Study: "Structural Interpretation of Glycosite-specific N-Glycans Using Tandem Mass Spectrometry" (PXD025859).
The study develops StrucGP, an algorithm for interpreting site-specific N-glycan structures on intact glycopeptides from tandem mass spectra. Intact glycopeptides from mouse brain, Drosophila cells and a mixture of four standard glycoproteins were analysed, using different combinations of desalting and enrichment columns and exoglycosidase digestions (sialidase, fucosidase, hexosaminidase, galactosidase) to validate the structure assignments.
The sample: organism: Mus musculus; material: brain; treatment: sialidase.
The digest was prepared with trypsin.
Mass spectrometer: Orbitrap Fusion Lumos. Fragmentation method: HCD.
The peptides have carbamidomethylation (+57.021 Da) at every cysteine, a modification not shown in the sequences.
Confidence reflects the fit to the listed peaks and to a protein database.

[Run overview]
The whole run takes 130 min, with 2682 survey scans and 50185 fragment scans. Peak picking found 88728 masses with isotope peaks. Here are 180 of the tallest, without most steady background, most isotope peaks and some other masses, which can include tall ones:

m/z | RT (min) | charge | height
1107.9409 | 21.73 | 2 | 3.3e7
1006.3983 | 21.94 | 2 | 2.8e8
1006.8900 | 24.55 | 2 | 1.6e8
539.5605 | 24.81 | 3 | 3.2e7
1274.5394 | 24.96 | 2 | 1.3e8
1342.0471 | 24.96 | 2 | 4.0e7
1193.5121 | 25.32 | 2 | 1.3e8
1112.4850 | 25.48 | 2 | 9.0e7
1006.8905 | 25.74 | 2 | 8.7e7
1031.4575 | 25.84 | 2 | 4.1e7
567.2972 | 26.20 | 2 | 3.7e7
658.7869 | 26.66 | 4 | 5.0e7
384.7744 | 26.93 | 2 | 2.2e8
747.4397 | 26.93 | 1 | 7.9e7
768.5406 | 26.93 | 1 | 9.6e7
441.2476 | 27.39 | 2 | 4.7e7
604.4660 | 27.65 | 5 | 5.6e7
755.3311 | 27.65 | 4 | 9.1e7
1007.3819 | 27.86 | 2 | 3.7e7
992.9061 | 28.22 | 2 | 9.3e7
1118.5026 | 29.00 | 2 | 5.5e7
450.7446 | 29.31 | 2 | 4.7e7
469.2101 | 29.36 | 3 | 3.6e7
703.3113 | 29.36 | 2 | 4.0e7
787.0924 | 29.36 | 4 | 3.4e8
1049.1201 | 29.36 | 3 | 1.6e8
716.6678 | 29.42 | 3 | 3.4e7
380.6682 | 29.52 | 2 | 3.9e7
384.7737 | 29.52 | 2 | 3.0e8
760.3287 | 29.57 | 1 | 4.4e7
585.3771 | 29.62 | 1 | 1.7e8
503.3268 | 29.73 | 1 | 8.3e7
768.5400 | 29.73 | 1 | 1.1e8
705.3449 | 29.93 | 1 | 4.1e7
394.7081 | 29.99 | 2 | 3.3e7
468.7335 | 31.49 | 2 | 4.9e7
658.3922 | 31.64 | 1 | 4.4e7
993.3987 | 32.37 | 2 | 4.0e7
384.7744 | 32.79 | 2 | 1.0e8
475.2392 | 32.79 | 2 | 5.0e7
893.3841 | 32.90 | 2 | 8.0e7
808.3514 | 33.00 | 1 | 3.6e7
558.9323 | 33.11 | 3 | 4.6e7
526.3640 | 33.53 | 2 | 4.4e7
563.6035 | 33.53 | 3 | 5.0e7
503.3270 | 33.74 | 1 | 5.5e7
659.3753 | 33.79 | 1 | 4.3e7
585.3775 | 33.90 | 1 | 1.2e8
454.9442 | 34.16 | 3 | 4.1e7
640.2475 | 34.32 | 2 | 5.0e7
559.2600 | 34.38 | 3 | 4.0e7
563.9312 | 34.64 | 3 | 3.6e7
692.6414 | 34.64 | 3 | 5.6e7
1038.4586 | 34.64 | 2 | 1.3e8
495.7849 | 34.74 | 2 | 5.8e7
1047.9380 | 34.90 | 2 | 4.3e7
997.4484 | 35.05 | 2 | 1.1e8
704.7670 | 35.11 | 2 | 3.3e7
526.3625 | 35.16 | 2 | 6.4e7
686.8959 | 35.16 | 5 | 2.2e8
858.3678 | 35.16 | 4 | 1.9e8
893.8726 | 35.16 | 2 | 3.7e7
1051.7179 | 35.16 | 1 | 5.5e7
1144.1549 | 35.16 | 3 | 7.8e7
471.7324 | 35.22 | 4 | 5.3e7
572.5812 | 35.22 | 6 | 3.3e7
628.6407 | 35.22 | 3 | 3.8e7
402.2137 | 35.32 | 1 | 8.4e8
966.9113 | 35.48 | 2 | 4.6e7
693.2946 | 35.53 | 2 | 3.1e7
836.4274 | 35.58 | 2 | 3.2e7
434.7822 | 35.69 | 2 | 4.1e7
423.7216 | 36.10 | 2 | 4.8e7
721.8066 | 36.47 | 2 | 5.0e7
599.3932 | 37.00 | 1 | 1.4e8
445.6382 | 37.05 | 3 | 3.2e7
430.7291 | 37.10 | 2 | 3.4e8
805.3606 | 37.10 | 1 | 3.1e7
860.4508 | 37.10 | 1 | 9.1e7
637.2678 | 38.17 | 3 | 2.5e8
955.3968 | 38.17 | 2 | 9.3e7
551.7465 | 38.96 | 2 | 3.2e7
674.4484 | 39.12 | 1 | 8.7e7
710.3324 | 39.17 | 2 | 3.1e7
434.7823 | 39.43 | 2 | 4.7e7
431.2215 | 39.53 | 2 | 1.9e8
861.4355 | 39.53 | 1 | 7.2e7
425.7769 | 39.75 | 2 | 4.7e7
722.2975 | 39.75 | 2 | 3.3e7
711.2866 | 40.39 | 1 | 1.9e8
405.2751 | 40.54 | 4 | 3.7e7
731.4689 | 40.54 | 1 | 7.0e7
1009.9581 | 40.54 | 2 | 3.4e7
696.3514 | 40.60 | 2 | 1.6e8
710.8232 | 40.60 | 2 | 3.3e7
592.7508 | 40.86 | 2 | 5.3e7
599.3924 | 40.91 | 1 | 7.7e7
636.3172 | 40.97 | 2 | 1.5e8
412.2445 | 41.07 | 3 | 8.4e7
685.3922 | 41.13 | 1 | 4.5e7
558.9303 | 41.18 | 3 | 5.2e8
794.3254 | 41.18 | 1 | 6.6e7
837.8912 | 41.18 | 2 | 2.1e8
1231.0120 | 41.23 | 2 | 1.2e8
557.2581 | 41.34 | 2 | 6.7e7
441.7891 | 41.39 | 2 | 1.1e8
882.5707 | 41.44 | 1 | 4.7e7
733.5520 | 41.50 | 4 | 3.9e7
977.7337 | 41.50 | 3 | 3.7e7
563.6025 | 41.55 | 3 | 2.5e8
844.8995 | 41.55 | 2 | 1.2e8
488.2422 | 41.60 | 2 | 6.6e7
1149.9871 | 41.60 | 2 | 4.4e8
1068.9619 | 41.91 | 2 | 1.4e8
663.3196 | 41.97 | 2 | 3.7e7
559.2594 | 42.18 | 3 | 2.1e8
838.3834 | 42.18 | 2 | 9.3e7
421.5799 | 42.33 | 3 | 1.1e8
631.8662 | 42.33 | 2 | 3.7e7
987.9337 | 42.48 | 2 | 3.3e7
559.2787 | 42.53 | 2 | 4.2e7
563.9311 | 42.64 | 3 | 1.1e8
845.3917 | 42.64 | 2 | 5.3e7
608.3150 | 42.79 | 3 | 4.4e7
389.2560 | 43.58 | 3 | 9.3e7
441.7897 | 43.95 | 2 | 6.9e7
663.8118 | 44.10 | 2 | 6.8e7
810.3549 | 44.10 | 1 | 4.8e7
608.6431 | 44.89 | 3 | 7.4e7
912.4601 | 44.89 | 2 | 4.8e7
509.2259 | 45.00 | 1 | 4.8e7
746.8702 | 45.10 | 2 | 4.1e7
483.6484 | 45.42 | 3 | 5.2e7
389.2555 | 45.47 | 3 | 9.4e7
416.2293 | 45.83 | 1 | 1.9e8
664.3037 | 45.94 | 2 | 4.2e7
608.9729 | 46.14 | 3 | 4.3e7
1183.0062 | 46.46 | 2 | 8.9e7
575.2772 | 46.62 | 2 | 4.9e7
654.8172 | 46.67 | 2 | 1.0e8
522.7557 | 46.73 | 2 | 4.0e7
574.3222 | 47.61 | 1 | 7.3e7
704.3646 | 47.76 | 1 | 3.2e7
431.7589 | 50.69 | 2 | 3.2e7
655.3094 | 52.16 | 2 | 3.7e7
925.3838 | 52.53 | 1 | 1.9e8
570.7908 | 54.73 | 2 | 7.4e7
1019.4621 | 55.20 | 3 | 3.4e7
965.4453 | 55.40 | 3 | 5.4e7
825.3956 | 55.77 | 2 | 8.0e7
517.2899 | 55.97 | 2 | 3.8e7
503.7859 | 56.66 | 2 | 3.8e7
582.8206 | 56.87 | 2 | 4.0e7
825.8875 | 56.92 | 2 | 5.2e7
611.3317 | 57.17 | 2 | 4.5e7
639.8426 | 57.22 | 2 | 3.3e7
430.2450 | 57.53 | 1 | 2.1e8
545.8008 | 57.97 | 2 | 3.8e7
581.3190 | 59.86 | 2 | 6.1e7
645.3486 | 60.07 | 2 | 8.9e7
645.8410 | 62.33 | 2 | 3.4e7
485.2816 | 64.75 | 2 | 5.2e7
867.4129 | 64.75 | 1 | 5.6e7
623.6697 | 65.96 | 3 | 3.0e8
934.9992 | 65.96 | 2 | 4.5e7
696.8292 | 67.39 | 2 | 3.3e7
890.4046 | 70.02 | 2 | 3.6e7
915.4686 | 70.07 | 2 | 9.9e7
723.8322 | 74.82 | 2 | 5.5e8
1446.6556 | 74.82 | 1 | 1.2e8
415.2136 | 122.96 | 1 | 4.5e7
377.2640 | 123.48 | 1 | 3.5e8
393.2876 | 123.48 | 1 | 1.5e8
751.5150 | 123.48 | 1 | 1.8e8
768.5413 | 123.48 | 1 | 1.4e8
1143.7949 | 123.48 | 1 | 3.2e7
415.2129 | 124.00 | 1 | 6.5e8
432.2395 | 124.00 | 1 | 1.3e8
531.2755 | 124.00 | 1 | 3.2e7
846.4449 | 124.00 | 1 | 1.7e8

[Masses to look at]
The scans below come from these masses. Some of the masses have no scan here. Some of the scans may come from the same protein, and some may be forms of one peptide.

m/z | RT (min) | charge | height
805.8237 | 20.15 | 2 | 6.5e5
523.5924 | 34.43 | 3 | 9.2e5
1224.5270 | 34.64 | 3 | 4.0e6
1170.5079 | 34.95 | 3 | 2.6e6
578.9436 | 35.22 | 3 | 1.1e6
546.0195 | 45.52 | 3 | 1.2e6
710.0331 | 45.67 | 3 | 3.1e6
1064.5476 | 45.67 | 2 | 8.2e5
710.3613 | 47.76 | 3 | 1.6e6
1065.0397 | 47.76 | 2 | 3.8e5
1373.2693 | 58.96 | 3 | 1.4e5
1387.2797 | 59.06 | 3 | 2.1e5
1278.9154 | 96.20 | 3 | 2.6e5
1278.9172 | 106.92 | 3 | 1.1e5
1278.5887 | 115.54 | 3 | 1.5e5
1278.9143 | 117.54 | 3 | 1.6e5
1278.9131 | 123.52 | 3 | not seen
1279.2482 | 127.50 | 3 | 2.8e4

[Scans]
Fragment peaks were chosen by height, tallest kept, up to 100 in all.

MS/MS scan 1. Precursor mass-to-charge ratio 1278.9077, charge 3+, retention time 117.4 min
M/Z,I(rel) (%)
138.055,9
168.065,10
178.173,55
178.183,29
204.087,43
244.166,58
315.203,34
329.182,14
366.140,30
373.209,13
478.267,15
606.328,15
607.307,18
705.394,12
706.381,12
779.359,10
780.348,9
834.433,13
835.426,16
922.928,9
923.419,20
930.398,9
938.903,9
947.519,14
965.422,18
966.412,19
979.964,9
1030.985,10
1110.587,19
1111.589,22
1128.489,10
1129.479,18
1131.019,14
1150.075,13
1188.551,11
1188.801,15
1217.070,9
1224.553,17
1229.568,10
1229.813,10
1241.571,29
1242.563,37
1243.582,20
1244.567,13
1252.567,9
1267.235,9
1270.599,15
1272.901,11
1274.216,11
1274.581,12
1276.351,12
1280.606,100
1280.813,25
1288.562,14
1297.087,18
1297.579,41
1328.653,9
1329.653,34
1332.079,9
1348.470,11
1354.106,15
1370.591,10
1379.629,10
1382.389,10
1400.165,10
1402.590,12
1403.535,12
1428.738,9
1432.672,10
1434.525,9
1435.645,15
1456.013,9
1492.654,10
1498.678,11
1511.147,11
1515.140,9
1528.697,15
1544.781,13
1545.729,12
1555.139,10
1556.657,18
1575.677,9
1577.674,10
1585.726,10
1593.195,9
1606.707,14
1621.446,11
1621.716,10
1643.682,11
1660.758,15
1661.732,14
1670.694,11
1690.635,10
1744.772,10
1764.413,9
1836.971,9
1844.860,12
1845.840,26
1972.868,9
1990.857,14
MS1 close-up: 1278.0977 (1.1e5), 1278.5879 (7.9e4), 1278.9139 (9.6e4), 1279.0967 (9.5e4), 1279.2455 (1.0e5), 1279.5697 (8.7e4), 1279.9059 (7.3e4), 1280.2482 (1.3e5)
Assignment: SIQYTDAGEYVCTASNTIGQDSQ(deam)SM(ox)YLEVQYAPK
Certainty: speculative
Not ruled out: SIQYTDAGEYVCTASNTIGQ(deam)DSQSM(ox)YLEVQYAPK [speculative]; SIQYTDAGEYVCTASN(deam)TIGQDSQSM(ox)YLEVQYAPK [speculative]
The site of the modification is ambiguous.
Fragment matches (best match): 244.166 y_2+; 315.203 y_3+; 1111.589 y_9+ iso1; 1110.587 y_9+; 965.422 b_9+; 1224.553 y_22++; 478.267 y_4+; 1354.106 y_24++; 606.328 y_5+; 1435.645 y_25++; 1528.697 y_27++; 947.519 y_8+; 329.182 b_3+; 834.433 y_7+; 705.394 y_6+; 1272.901 p-H2O+++; 1128.489 b_10+; 1744.772 y_31-H2O++; 1621.716 y_29++; 779.359 b_7+

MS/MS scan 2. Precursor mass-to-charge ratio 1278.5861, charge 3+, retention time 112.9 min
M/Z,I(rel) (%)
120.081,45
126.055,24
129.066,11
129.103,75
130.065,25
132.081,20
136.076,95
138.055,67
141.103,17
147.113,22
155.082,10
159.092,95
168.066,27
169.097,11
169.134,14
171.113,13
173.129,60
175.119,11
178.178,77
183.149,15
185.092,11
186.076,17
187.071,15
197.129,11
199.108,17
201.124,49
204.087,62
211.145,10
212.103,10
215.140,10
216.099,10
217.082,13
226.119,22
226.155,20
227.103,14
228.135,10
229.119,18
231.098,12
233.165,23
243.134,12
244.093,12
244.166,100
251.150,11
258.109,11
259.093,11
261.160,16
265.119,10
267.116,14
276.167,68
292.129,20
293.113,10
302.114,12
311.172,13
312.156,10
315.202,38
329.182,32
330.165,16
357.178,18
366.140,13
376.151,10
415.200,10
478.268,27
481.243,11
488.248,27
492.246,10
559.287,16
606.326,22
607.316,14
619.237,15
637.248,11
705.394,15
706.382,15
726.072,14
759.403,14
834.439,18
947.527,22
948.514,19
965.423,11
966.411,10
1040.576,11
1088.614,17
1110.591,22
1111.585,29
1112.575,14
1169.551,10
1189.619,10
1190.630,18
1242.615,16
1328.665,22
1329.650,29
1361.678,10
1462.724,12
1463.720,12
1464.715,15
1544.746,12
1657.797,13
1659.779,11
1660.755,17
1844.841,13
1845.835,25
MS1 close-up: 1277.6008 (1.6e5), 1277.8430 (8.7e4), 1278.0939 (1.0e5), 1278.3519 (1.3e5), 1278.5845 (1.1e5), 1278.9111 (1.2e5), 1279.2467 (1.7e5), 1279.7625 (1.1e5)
Assignment: SIQYTDAGEYVCTASNTIGQDSQSM(ox)YLEVQYAPK
Certainty: good
Fragment matches: 244.166 y_2+; 136.076 Imm-Y; 129.103 y_1-H2O+; 173.129 a_2+; 201.124 b_2+; 315.202 y_3+; 329.182 b_3+; 1111.585 y_9+ iso1; 478.268 y_4+; 1110.591 y_9+; 147.113 y_1+; 947.527 y_8+; 606.326 y_5+; 226.155 y_2-H2O+; 357.178 int EVQ; 834.439 y_7+; 705.394 y_6+; 311.172 b_3-H2O+; 244.093 int DAG; 965.423 b_9+; 258.109 int AGE; 492.246 b_4+; 312.156 b_3-NH3+

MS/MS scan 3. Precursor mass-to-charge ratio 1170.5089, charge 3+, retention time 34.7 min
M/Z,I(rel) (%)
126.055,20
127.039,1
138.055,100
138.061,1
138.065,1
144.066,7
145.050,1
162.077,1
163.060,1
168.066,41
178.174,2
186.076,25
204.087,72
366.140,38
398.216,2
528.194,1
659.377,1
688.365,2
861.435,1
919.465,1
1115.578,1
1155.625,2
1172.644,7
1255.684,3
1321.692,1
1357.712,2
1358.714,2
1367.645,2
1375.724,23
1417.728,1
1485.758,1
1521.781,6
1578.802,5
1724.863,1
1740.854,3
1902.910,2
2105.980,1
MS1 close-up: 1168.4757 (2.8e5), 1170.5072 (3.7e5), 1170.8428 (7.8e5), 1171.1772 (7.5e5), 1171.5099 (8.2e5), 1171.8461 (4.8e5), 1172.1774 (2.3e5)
Assignment: unknown

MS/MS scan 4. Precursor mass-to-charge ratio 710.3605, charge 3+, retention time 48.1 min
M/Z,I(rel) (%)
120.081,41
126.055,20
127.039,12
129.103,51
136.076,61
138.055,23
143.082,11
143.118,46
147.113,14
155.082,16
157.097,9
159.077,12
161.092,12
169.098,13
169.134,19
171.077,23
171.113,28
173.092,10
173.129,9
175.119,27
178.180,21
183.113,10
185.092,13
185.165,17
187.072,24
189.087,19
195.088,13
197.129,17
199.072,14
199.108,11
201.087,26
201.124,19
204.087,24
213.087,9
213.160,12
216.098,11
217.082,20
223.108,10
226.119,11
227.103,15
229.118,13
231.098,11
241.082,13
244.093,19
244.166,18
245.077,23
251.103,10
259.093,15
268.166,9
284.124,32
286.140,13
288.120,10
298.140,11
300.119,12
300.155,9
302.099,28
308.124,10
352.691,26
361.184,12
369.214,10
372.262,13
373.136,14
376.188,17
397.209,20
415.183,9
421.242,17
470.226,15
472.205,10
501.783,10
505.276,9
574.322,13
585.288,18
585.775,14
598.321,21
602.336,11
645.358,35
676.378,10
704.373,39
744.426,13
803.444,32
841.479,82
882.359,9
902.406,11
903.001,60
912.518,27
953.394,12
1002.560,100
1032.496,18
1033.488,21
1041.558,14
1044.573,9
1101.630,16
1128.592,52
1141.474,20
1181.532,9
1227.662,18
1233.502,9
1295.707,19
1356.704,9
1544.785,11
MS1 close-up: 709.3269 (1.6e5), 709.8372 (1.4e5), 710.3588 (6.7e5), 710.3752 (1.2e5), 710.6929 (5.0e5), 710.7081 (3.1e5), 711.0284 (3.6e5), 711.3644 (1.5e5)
Assignment: VADGQ(deam)ISTEVSEAPVASDKPK
Certainty: good
Fragment matches: 841.479 y_8+; 1128.592 y_11+; 129.103 y_1-H2O+; 143.118 a_2+; 645.358 y_6+; 302.099 int DGQ(deam); 171.113 b_2+; 912.518 y_9+; 598.321 int PVASDK; 397.209 int EAPV; 244.093 int ADG; 244.166 y_2+; 585.288 b_6+; 1227.662 y_12+; 421.242 y_8++; 470.226 int PVASD; 373.136 int ADGQ(deam); 1041.558 y_10+; 147.113 y_1+; 744.426 y_7+; 372.262 y_3+; 286.140 b_3+; 574.322 y_5+; 1544.785 y_15+; 902.406 b_9+; 298.140 int EAP; 472.205 b_5+; 288.120 int SEA; 300.155 int GQ(deam)I; 415.183 int DGQ(deam)I; 268.166 int APV; 1356.704 y_13+

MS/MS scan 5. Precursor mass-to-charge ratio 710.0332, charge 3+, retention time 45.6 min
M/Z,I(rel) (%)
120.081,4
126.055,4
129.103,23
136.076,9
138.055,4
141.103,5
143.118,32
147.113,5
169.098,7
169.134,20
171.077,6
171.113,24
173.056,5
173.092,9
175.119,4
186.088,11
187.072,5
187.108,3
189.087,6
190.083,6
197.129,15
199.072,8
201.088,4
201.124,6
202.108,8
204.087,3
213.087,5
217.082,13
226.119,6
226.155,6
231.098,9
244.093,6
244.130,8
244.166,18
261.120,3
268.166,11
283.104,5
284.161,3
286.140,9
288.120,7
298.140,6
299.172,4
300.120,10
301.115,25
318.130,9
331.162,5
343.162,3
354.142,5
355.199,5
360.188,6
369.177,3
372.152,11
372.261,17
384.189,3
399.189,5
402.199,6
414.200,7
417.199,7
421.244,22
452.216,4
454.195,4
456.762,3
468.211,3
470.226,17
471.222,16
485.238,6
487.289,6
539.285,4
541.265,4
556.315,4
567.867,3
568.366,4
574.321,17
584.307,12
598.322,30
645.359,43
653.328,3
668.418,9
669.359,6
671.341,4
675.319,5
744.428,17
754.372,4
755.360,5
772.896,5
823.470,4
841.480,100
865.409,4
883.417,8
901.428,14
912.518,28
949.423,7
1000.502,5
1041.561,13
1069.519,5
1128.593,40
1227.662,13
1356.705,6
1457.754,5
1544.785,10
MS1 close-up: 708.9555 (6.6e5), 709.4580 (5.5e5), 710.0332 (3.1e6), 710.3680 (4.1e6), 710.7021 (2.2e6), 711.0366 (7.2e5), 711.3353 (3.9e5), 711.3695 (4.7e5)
Relative to scan 4, the neutral mass is about 0.98 Da lighter. Shared peaks include scan 4's y_8+, y_8++, y_9+, y_10+, y_11+, y_12+, y_13+ and y_15+. Shifted by that mass: scan 4's b_5+ to 471.222, b_6+ to 584.307, b_9+ to 901.428.
Assignment: VADGQISTEVSEAPVASDKPK
Certainty: firm
Fragment matches: 841.480 y_8+; 645.359 y_6+; 1128.593 y_11+; 143.118 a_2+; 598.322 int PVASDK; 912.518 y_9+; 301.115 int DGQ; 171.113 b_2+; 129.103 y_1-H2O+; 421.244 y_8++; 169.134 int PV-CO; 244.166 y_2+; 744.428 y_7+; 372.261 y_3+; 574.321 y_5+; 470.226 int PVASD; 471.222 b_5+; 197.129 int PV; 901.428 b_9+; 1227.662 y_12+; 217.082 int SE; 1041.561 y_10+; 584.307 b_6+; 186.088 int GQ; 372.152 int ADGQ; 268.166 int APV; 300.120 int STE-H2O; 1544.785 y_15+; 286.140 b_3+; 173.092 int EA-CO; 231.098 int TE; 318.130 int STE; 883.417 b_9-H2O+; 244.130 int DK; 199.072 int SE-H2O; 288.120 int SEA; 417.199 int STEV; 414.200 int DGQI; 169.098 int AP; 189.087 int ST; 402.199 int ASDK; 226.155 y_2-H2O+; 1356.705 y_13+; 487.289 y_4+; 298.140 int EAP; 244.093 int ADG; 171.077 int ST-H2O; 201.124 int IS; 147.113 y_1+; 187.072 int AD; 173.056 int DG; 355.199 int PVAS; 772.896 y_15++; 755.360 b_8-NH3+; 141.103 int AP-CO; 1457.754 y_14+; 1069.519 b_11-H2O+; 331.162 int SDK; 1000.502 b_10+; 213.087 int TE-H2O; 556.315 y_5-H2O+; 299.172 int GQI; 823.470 y_8-H2O+; 201.088 int EA; 454.195 b_5-NH3+; 754.372 b_8-H2O+; 671.341 b_7+; 456.762 y_9++; 187.108 int VS; 653.328 b_7-H2O+; 343.162 b_4+

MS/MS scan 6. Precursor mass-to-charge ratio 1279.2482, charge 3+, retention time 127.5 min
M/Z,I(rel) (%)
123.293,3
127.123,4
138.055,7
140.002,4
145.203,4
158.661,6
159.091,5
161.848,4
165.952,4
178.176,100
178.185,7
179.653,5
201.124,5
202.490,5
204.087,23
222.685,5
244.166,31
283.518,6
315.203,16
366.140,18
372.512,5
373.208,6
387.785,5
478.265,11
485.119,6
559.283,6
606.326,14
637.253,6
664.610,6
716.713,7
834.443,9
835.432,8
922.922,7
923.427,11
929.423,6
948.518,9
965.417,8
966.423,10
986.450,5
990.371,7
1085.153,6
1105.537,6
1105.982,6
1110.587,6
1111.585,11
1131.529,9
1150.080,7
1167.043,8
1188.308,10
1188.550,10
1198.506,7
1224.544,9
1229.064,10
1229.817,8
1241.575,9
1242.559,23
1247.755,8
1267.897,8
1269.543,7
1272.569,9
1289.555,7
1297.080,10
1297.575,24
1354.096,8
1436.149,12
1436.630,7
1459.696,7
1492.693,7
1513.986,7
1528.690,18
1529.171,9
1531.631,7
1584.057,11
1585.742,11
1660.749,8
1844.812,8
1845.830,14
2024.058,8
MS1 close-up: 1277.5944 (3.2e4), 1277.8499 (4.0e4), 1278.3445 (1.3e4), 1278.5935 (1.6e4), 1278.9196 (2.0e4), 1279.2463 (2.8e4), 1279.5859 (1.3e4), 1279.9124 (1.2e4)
Assignment: SIQ(deam)YTDAGEYVCTASNTIGQDSQSM(ox)YLEVQYAPK with an M+1 precursor
Certainty: tentative
Fragment matches: 244.166 y_2+; 315.203 y_3+; 606.326 y_5+; 478.265 y_4+; 1111.585 y_9+ iso1; 834.443 y_7+; 1110.587 y_9+; 201.124 b_2+

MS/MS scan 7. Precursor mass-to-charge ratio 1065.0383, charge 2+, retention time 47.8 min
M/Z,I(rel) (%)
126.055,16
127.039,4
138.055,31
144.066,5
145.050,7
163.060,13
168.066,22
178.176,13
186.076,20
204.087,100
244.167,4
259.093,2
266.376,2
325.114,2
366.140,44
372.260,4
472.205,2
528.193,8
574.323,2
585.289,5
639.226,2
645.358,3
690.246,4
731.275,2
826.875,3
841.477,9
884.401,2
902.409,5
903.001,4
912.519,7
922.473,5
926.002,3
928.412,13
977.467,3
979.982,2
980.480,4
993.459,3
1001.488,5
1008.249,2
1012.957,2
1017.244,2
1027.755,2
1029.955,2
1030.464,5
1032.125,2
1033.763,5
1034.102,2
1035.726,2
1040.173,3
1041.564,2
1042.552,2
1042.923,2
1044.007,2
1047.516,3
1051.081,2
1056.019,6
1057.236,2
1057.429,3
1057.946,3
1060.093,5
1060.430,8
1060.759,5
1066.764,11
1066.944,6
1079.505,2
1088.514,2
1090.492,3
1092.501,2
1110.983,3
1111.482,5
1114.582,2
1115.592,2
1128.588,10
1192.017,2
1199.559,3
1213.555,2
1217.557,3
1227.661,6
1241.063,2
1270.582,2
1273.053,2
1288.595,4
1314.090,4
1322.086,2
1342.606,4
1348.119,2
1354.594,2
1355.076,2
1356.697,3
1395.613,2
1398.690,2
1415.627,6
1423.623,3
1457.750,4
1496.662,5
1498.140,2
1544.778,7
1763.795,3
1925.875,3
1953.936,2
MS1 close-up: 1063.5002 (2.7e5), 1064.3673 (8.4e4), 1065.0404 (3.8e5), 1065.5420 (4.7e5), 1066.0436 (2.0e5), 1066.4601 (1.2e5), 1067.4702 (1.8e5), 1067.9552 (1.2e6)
Same neutral mass as scan 4, at another charge and at about the same time. Recurring here: that scan's y_6+, y_8+, y_9+, y_10+, y_11+, y_12+, y_13+ and y_15+.
Assignment: VADGQ(deam)ISTEVSEAPVASDKPK
Certainty: firm
Fragment matches: 1128.588 y_11+; 841.477 y_8+; 1544.778 y_15+; 912.519 y_9+; 1056.019 p-H2O++; 1227.661 y_12+; 922.473 y_18++; 585.289 b_6+; 1001.488 b_10+; 902.409 b_9+; 244.167 y_2+; 1288.595 b_13+; 980.480 y_19++ iso1; 372.260 y_3+; 1457.750 y_14+; 1356.697 y_13+; 1199.559 b_12-H2O+; 645.358 y_6+; 1217.557 b_12+; 1041.564 y_10+; 884.401 b_9-H2O+; 472.205 b_5+; 979.982 y_19++; 1270.582 b_13-H2O+; 1088.514 b_11+; 574.323 y_5+

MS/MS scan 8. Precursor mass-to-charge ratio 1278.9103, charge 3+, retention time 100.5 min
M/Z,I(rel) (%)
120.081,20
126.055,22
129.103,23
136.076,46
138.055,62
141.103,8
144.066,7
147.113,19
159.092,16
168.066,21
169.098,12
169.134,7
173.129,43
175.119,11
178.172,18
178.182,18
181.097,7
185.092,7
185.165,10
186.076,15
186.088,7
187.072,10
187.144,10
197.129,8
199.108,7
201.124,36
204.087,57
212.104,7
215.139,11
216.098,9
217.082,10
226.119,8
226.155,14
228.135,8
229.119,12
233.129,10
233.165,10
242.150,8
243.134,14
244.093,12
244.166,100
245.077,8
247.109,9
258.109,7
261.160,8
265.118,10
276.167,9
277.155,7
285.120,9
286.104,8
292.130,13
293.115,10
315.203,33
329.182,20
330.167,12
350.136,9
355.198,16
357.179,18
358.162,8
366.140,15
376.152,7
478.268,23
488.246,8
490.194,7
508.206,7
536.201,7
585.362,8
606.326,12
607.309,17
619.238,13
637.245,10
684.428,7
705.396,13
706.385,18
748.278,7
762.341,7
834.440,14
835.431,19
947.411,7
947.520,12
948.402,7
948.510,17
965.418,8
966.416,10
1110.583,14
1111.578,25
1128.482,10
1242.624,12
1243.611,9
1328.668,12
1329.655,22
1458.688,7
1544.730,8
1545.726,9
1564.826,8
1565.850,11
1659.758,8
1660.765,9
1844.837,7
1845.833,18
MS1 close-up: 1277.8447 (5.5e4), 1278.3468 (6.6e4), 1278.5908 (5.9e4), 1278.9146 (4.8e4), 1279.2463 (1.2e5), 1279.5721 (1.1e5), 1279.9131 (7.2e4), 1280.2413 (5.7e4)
Assignment: SIQYTDAGEYVCTASNTIGQDSQ(deam)SM(ox)YLEVQYAPK
Certainty: speculative
Not ruled out: SIQYTDAGEYVCTASNTIGQ(deam)DSQSM(ox)YLEVQYAPK [speculative]; SIQYTDAGEYVCTASN(deam)TIGQDSQSM(ox)YLEVQYAPK [speculative]; SIQYTDAGEYVCTASNTIGQDSQSM(ox)YLEVQYAPK with an M+1 precursor [speculative]
Fragment matches (best match): 244.166 y_2+; 136.076 Imm-Y; 173.129 a_2+; 201.124 b_2+; 315.203 y_3+; 129.103 y_1-H2O+; 478.268 y_4+; 329.182 b_3+; 147.113 y_1+; 357.179 int EVQ; 226.155 y_2-H2O+; 1110.583 y_9+; 834.440 y_7+; 705.396 y_6+; 606.326 y_5+; 947.520 y_8+; 244.093 int DAG; 966.416 b_9+ iso1; 1128.482 b_10+; 350.136 int GEY; 965.418 b_9+; 508.206 int QYTD; 947.411 b_9-H2O+; 258.109 int AGE; 948.402 b_9-NH3+

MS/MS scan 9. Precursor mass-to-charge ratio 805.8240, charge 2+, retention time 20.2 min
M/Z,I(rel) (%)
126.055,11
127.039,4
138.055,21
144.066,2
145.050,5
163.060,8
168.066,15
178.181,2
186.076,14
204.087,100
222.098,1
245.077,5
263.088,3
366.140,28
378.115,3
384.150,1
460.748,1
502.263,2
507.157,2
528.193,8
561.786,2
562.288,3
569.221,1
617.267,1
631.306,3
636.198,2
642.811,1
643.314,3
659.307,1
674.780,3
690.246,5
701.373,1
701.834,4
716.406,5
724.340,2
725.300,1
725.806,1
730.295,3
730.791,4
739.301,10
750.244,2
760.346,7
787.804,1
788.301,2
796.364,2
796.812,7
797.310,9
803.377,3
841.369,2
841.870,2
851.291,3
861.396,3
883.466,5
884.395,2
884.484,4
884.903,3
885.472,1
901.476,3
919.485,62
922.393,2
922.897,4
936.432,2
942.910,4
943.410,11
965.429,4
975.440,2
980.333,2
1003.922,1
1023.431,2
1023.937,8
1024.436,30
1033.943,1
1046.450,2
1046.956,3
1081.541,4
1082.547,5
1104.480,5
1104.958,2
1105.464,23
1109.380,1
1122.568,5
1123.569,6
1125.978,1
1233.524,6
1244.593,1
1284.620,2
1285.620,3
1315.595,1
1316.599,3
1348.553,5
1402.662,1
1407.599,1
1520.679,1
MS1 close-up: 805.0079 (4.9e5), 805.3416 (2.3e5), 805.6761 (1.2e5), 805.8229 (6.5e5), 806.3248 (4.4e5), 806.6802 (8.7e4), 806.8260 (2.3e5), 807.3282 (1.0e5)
Assignment: KNTGTEETNEEDEN(deam)
Certainty: firm
Fragment matches: 739.301 b_13++; 797.310 p-NH3++; 796.812 p-H2O++; 760.346 b_7+; 1233.524 b_11+; 1348.553 b_12+; 245.077 y_2-H2O+; 1104.480 b_10+; 730.791 b_13-NH3++; 378.115 y_3+; 730.295 b_13-H2O++; 674.780 b_12++; 861.396 b_8+; 851.291 y_7+; 263.088 y_2+; 631.306 b_6+; 507.157 y_4+; 975.440 b_9+; 750.244 y_6+; 980.333 y_8+; 502.263 b_5+; 636.198 y_5+; 1109.380 y_9+; 617.267 b_11++

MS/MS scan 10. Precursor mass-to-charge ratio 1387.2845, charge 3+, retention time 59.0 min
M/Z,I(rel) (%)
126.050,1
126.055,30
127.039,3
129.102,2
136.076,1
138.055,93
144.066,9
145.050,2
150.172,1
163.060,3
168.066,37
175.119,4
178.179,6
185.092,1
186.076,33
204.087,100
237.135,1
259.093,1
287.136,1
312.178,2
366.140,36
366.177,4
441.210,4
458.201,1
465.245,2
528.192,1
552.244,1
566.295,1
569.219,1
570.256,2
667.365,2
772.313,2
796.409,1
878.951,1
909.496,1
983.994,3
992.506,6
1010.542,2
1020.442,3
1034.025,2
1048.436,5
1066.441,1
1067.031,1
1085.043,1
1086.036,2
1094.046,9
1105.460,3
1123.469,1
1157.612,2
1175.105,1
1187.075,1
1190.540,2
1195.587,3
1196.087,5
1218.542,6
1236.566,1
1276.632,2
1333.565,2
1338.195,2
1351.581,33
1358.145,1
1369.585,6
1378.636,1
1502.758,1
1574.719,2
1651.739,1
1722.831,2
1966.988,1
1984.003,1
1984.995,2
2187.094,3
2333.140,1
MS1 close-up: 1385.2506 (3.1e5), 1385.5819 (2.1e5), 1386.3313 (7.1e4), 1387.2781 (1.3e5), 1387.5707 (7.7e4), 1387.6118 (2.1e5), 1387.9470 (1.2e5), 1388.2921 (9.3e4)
Assignment: VEHVTFNFTLENQIHR plus an N-glycan near 2175 Da; its composition is open, taking the precursor as the M+1 isotope peak
Certainty: good
Fragment matches: 204.087 HexNAc oxonium; 138.055 HexNAc fragment oxonium; 168.066 HexNAc-2H2O oxonium; 366.140 HexHexNAc oxonium; 186.076 HexNAc-H2O oxonium; 144.066 HexNAc fragment oxonium; 1094.046 Y1++; 992.506 Y0++; 1196.087 Y2++ iso1; 366.177 b_3+; 175.119 y_1+; 2187.094 Y1+; 1195.587 Y2++; 1010.542 y_8+; 465.245 b_4+; 667.365 y_5+; 1157.612 y_9+; 1984.995 Y0+ iso1; 312.178 y_2+; 796.409 y_6+; 909.496 y_7+; 566.295 b_5+; 1984.003 Y0+; 2333.140 Y1+Fuc+; 237.135 int HV; 528.192 Hex2HexNAc oxonium; 1502.758 y_12-NH3+

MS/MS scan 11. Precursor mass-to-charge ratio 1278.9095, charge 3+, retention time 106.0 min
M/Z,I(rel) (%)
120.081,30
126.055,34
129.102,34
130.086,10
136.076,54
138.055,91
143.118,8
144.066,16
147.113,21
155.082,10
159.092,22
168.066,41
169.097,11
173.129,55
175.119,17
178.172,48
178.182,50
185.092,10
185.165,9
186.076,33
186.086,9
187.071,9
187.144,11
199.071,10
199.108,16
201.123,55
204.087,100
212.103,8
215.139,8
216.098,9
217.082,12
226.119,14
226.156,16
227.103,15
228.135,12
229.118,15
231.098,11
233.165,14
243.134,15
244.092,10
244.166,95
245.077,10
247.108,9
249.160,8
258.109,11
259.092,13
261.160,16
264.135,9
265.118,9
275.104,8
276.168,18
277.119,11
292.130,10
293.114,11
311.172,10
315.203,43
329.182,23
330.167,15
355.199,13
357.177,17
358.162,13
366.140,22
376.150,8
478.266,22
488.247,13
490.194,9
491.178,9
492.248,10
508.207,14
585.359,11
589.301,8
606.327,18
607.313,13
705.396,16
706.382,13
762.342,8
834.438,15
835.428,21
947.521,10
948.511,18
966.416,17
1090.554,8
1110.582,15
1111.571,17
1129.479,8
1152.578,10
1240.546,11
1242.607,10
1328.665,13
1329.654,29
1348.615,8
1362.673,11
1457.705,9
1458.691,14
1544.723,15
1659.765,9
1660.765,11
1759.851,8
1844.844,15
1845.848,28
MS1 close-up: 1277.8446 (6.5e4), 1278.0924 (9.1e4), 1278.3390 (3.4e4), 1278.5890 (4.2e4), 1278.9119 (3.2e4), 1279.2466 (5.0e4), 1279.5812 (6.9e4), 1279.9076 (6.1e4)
Assignment: no peptide assigned

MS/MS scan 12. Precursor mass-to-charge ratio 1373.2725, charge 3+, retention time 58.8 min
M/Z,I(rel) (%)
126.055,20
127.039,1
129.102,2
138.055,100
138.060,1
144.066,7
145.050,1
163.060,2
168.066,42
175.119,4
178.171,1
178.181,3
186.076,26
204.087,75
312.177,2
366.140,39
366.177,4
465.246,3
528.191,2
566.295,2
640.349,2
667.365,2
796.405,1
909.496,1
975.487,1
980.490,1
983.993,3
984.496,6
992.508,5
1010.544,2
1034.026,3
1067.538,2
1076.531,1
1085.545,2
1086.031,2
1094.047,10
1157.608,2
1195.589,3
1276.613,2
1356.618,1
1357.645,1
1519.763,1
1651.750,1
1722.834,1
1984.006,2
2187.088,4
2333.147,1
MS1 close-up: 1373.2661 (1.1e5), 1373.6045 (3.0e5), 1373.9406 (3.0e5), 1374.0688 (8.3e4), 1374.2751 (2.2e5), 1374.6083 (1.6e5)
Assignment: VEHVTFN(HexNAc5Hex6Fuc1)FTLENQIHR
Certainty: good
Fragment matches: 138.055 HexNAc fragment oxonium; 204.087 HexNAc oxonium; 168.066 HexNAc-2H2O oxonium; 366.140 HexHexNAc oxonium; 186.076 HexNAc-H2O oxonium; 1094.047 Y1++; 144.066 HexNAc fragment oxonium; 366.177 b_3+; 2187.088 Y1+; 175.119 y_1+; 465.246 b_4+; 1195.589 Y2++; 667.365 y_5+; 528.191 Hex2HexNAc oxonium; 1010.544 y_8+; 312.177 y_2+; 1157.608 y_9+; 1276.613 Y3++; 1984.006 Y0+; 566.295 b_5+; 909.496 y_7+; 796.405 y_6+; 1357.645 Y4++; 1519.763 y_12+; 2333.147 Y1+Fuc+

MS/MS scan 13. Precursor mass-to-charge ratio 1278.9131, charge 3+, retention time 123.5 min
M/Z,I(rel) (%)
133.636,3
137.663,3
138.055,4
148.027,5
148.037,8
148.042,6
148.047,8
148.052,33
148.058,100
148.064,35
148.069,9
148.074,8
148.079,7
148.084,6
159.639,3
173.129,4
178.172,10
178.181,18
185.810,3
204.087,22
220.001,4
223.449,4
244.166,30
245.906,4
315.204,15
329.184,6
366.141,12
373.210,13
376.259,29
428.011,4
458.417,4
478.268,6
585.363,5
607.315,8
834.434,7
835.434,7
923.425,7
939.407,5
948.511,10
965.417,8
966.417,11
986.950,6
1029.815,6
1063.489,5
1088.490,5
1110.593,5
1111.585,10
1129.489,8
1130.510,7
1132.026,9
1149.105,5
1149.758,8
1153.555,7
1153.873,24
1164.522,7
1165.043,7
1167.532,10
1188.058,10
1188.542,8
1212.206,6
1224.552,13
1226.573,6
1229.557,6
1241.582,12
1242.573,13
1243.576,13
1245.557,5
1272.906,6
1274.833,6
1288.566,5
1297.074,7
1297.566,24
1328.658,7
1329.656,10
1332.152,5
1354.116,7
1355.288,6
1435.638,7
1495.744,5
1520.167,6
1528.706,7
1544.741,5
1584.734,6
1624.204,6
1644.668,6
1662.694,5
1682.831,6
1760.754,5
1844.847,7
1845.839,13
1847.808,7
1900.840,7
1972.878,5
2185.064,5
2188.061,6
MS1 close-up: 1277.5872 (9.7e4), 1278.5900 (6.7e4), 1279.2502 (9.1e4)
Relative to scan 2, this peptide measures about 0.98 Da heavier. Shared peaks include that scan's b_3+, b_9+, y_2+, y_3+ and y_4+. Shifted by that mass: that scan's y_5+ to 607.315, y_7+ to 835.434, y_8+ to 948.511, y_9+ to 1111.585.
Assignment: SIQYTDAGEYVCTASNTIGQDSQSM(ox)YLEVQ(deam)YAPK
Certainty: good
Fragment matches: 244.166 y_2+; 315.204 y_3+; 1224.552 y_22++; 1241.582 y_10-NH3+; 1111.585 y_9+; 948.511 y_8+; 965.417 b_9+; 607.315 y_5+; 835.434 y_7+; 1354.116 y_24++; 1165.043 y_21-H2O++; 1435.638 y_25++; 1528.706 y_27++; 1212.206 y_32+++; 1520.167 y_27-NH3++; 1272.906 p-H2O+++; 478.268 y_4+; 329.184 b_3+; 1760.754 b_16+; 173.129 a_2+

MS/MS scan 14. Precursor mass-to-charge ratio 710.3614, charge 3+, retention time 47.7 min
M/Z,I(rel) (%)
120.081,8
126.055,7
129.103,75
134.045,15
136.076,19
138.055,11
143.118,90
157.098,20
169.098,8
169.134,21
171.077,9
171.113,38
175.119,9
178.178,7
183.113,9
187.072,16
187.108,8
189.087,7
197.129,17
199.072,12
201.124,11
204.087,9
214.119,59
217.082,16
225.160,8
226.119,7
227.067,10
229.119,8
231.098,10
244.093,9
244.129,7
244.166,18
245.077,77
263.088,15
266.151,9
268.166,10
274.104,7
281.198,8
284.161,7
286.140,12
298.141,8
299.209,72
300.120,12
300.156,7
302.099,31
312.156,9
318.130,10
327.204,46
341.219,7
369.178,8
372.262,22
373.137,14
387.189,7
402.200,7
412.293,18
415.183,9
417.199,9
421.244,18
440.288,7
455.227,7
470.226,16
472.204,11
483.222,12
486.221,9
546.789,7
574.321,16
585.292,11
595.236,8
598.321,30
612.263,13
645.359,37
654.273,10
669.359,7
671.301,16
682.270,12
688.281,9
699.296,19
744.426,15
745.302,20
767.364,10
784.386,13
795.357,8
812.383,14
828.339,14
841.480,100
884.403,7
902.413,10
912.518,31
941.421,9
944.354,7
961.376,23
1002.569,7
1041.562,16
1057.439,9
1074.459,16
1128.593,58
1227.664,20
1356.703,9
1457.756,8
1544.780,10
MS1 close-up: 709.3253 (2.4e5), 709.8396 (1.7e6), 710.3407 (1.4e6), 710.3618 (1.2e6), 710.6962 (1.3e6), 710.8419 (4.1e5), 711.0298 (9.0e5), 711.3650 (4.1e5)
Same neutral mass as scan 7, at another charge and at about the same time. Shared peaks include that scan's y_8+, y_9+, y_10+, y_11+, y_12+, y_13+, y_14+ and y_15+.
Assignment: VADGQ(deam)ISTEVSEAPVASDKPK
Certainty: good
Fragment matches: 841.480 y_8+; 143.118 a_2+; 129.103 y_1-H2O+; 1128.593 y_11+; 171.113 b_2+; 645.359 y_6+; 302.099 int DGQ(deam); 912.518 y_9+; 598.321 int PVASDK; 372.262 y_3+; 1227.664 y_12+; 421.244 y_8++; 244.166 y_2+; 470.226 int PVASD; 1041.562 y_10+; 574.321 y_5+; 744.426 y_7+; 373.137 int ADGQ(deam); 286.140 b_3+; 300.120 int STE-H2O; 472.204 b_5+; 585.292 b_6+; 902.413 b_9+; 268.166 int APV; 318.130 int STE; 1544.780 y_15+; 415.183 int DGQ(deam)I; 1356.703 y_13+; 417.199 int STEV; 244.093 int ADG; 298.141 int EAP; 1457.756 y_14+; 884.403 b_9-H2O+; 274.104 int ASD; 387.189 int GQ(deam)IS; 300.156 int GQ(deam)I; 402.200 int ASDK

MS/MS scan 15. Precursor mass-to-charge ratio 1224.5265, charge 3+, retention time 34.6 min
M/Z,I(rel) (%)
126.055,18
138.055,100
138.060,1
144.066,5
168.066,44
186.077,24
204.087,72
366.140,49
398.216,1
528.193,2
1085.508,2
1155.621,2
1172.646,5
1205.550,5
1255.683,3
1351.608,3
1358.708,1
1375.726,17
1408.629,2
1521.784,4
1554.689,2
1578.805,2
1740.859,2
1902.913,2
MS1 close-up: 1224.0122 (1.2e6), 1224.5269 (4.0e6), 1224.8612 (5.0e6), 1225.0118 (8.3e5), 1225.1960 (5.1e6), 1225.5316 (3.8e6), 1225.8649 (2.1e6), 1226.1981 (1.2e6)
Assignment: none found

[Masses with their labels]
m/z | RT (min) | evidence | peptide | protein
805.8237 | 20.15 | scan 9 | KNTGTEETNEEDEN(deam) | Gucy1b1
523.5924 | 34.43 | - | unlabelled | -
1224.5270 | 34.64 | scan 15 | unlabelled | -
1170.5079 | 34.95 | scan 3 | unlabelled | -
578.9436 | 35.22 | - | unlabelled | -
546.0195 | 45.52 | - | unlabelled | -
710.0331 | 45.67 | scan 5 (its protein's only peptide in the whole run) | VADGQISTEVSEAPVASDKPK | Slc6a1 (rests on one peptide)
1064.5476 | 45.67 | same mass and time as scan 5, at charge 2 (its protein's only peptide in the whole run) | VADGQISTEVSEAPVASDKPK | Slc6a1 (rests on one peptide)
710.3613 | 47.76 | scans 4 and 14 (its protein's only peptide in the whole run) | VADGQ(deam)ISTEVSEAPVASDKPK | Slc6a1 (rests on one peptide)
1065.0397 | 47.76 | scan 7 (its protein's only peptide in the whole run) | VADGQ(deam)ISTEVSEAPVASDKPK | Slc6a1 (rests on one peptide)
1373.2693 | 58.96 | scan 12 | VEHVTFN(HexNAc5Hex6Fuc1)FTLENQIHR | Sv2a
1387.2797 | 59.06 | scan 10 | VEHVTFNFTLENQIHR with an N-glycan of about 2175 Da, composition not settled, taking the precursor as the M+1 isotope peak | Sv2a
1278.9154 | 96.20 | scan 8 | SIQYTDAGEYVCTASNTIGQDSQ(deam)SM(ox)YLEVQYAPK (only a guess) | NCAM1, if the peptide is right
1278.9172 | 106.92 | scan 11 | unlabelled | -
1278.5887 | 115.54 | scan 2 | SIQYTDAGEYVCTASNTIGQDSQSM(ox)YLEVQYAPK | NCAM1
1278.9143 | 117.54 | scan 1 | SIQYTDAGEYVCTASNTIGQDSQ(deam)SM(ox)YLEVQYAPK (site uncertain) | NCAM1
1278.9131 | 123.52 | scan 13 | SIQYTDAGEYVCTASNTIGQDSQSM(ox)YLEVQ(deam)YAPK | NCAM1
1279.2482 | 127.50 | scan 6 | SIQ(deam)YTDAGEYVCTASNTIGQDSQSM(ox)YLEVQYAPK with an M+1 precursor (uncertain) | NCAM1, if the peptide is right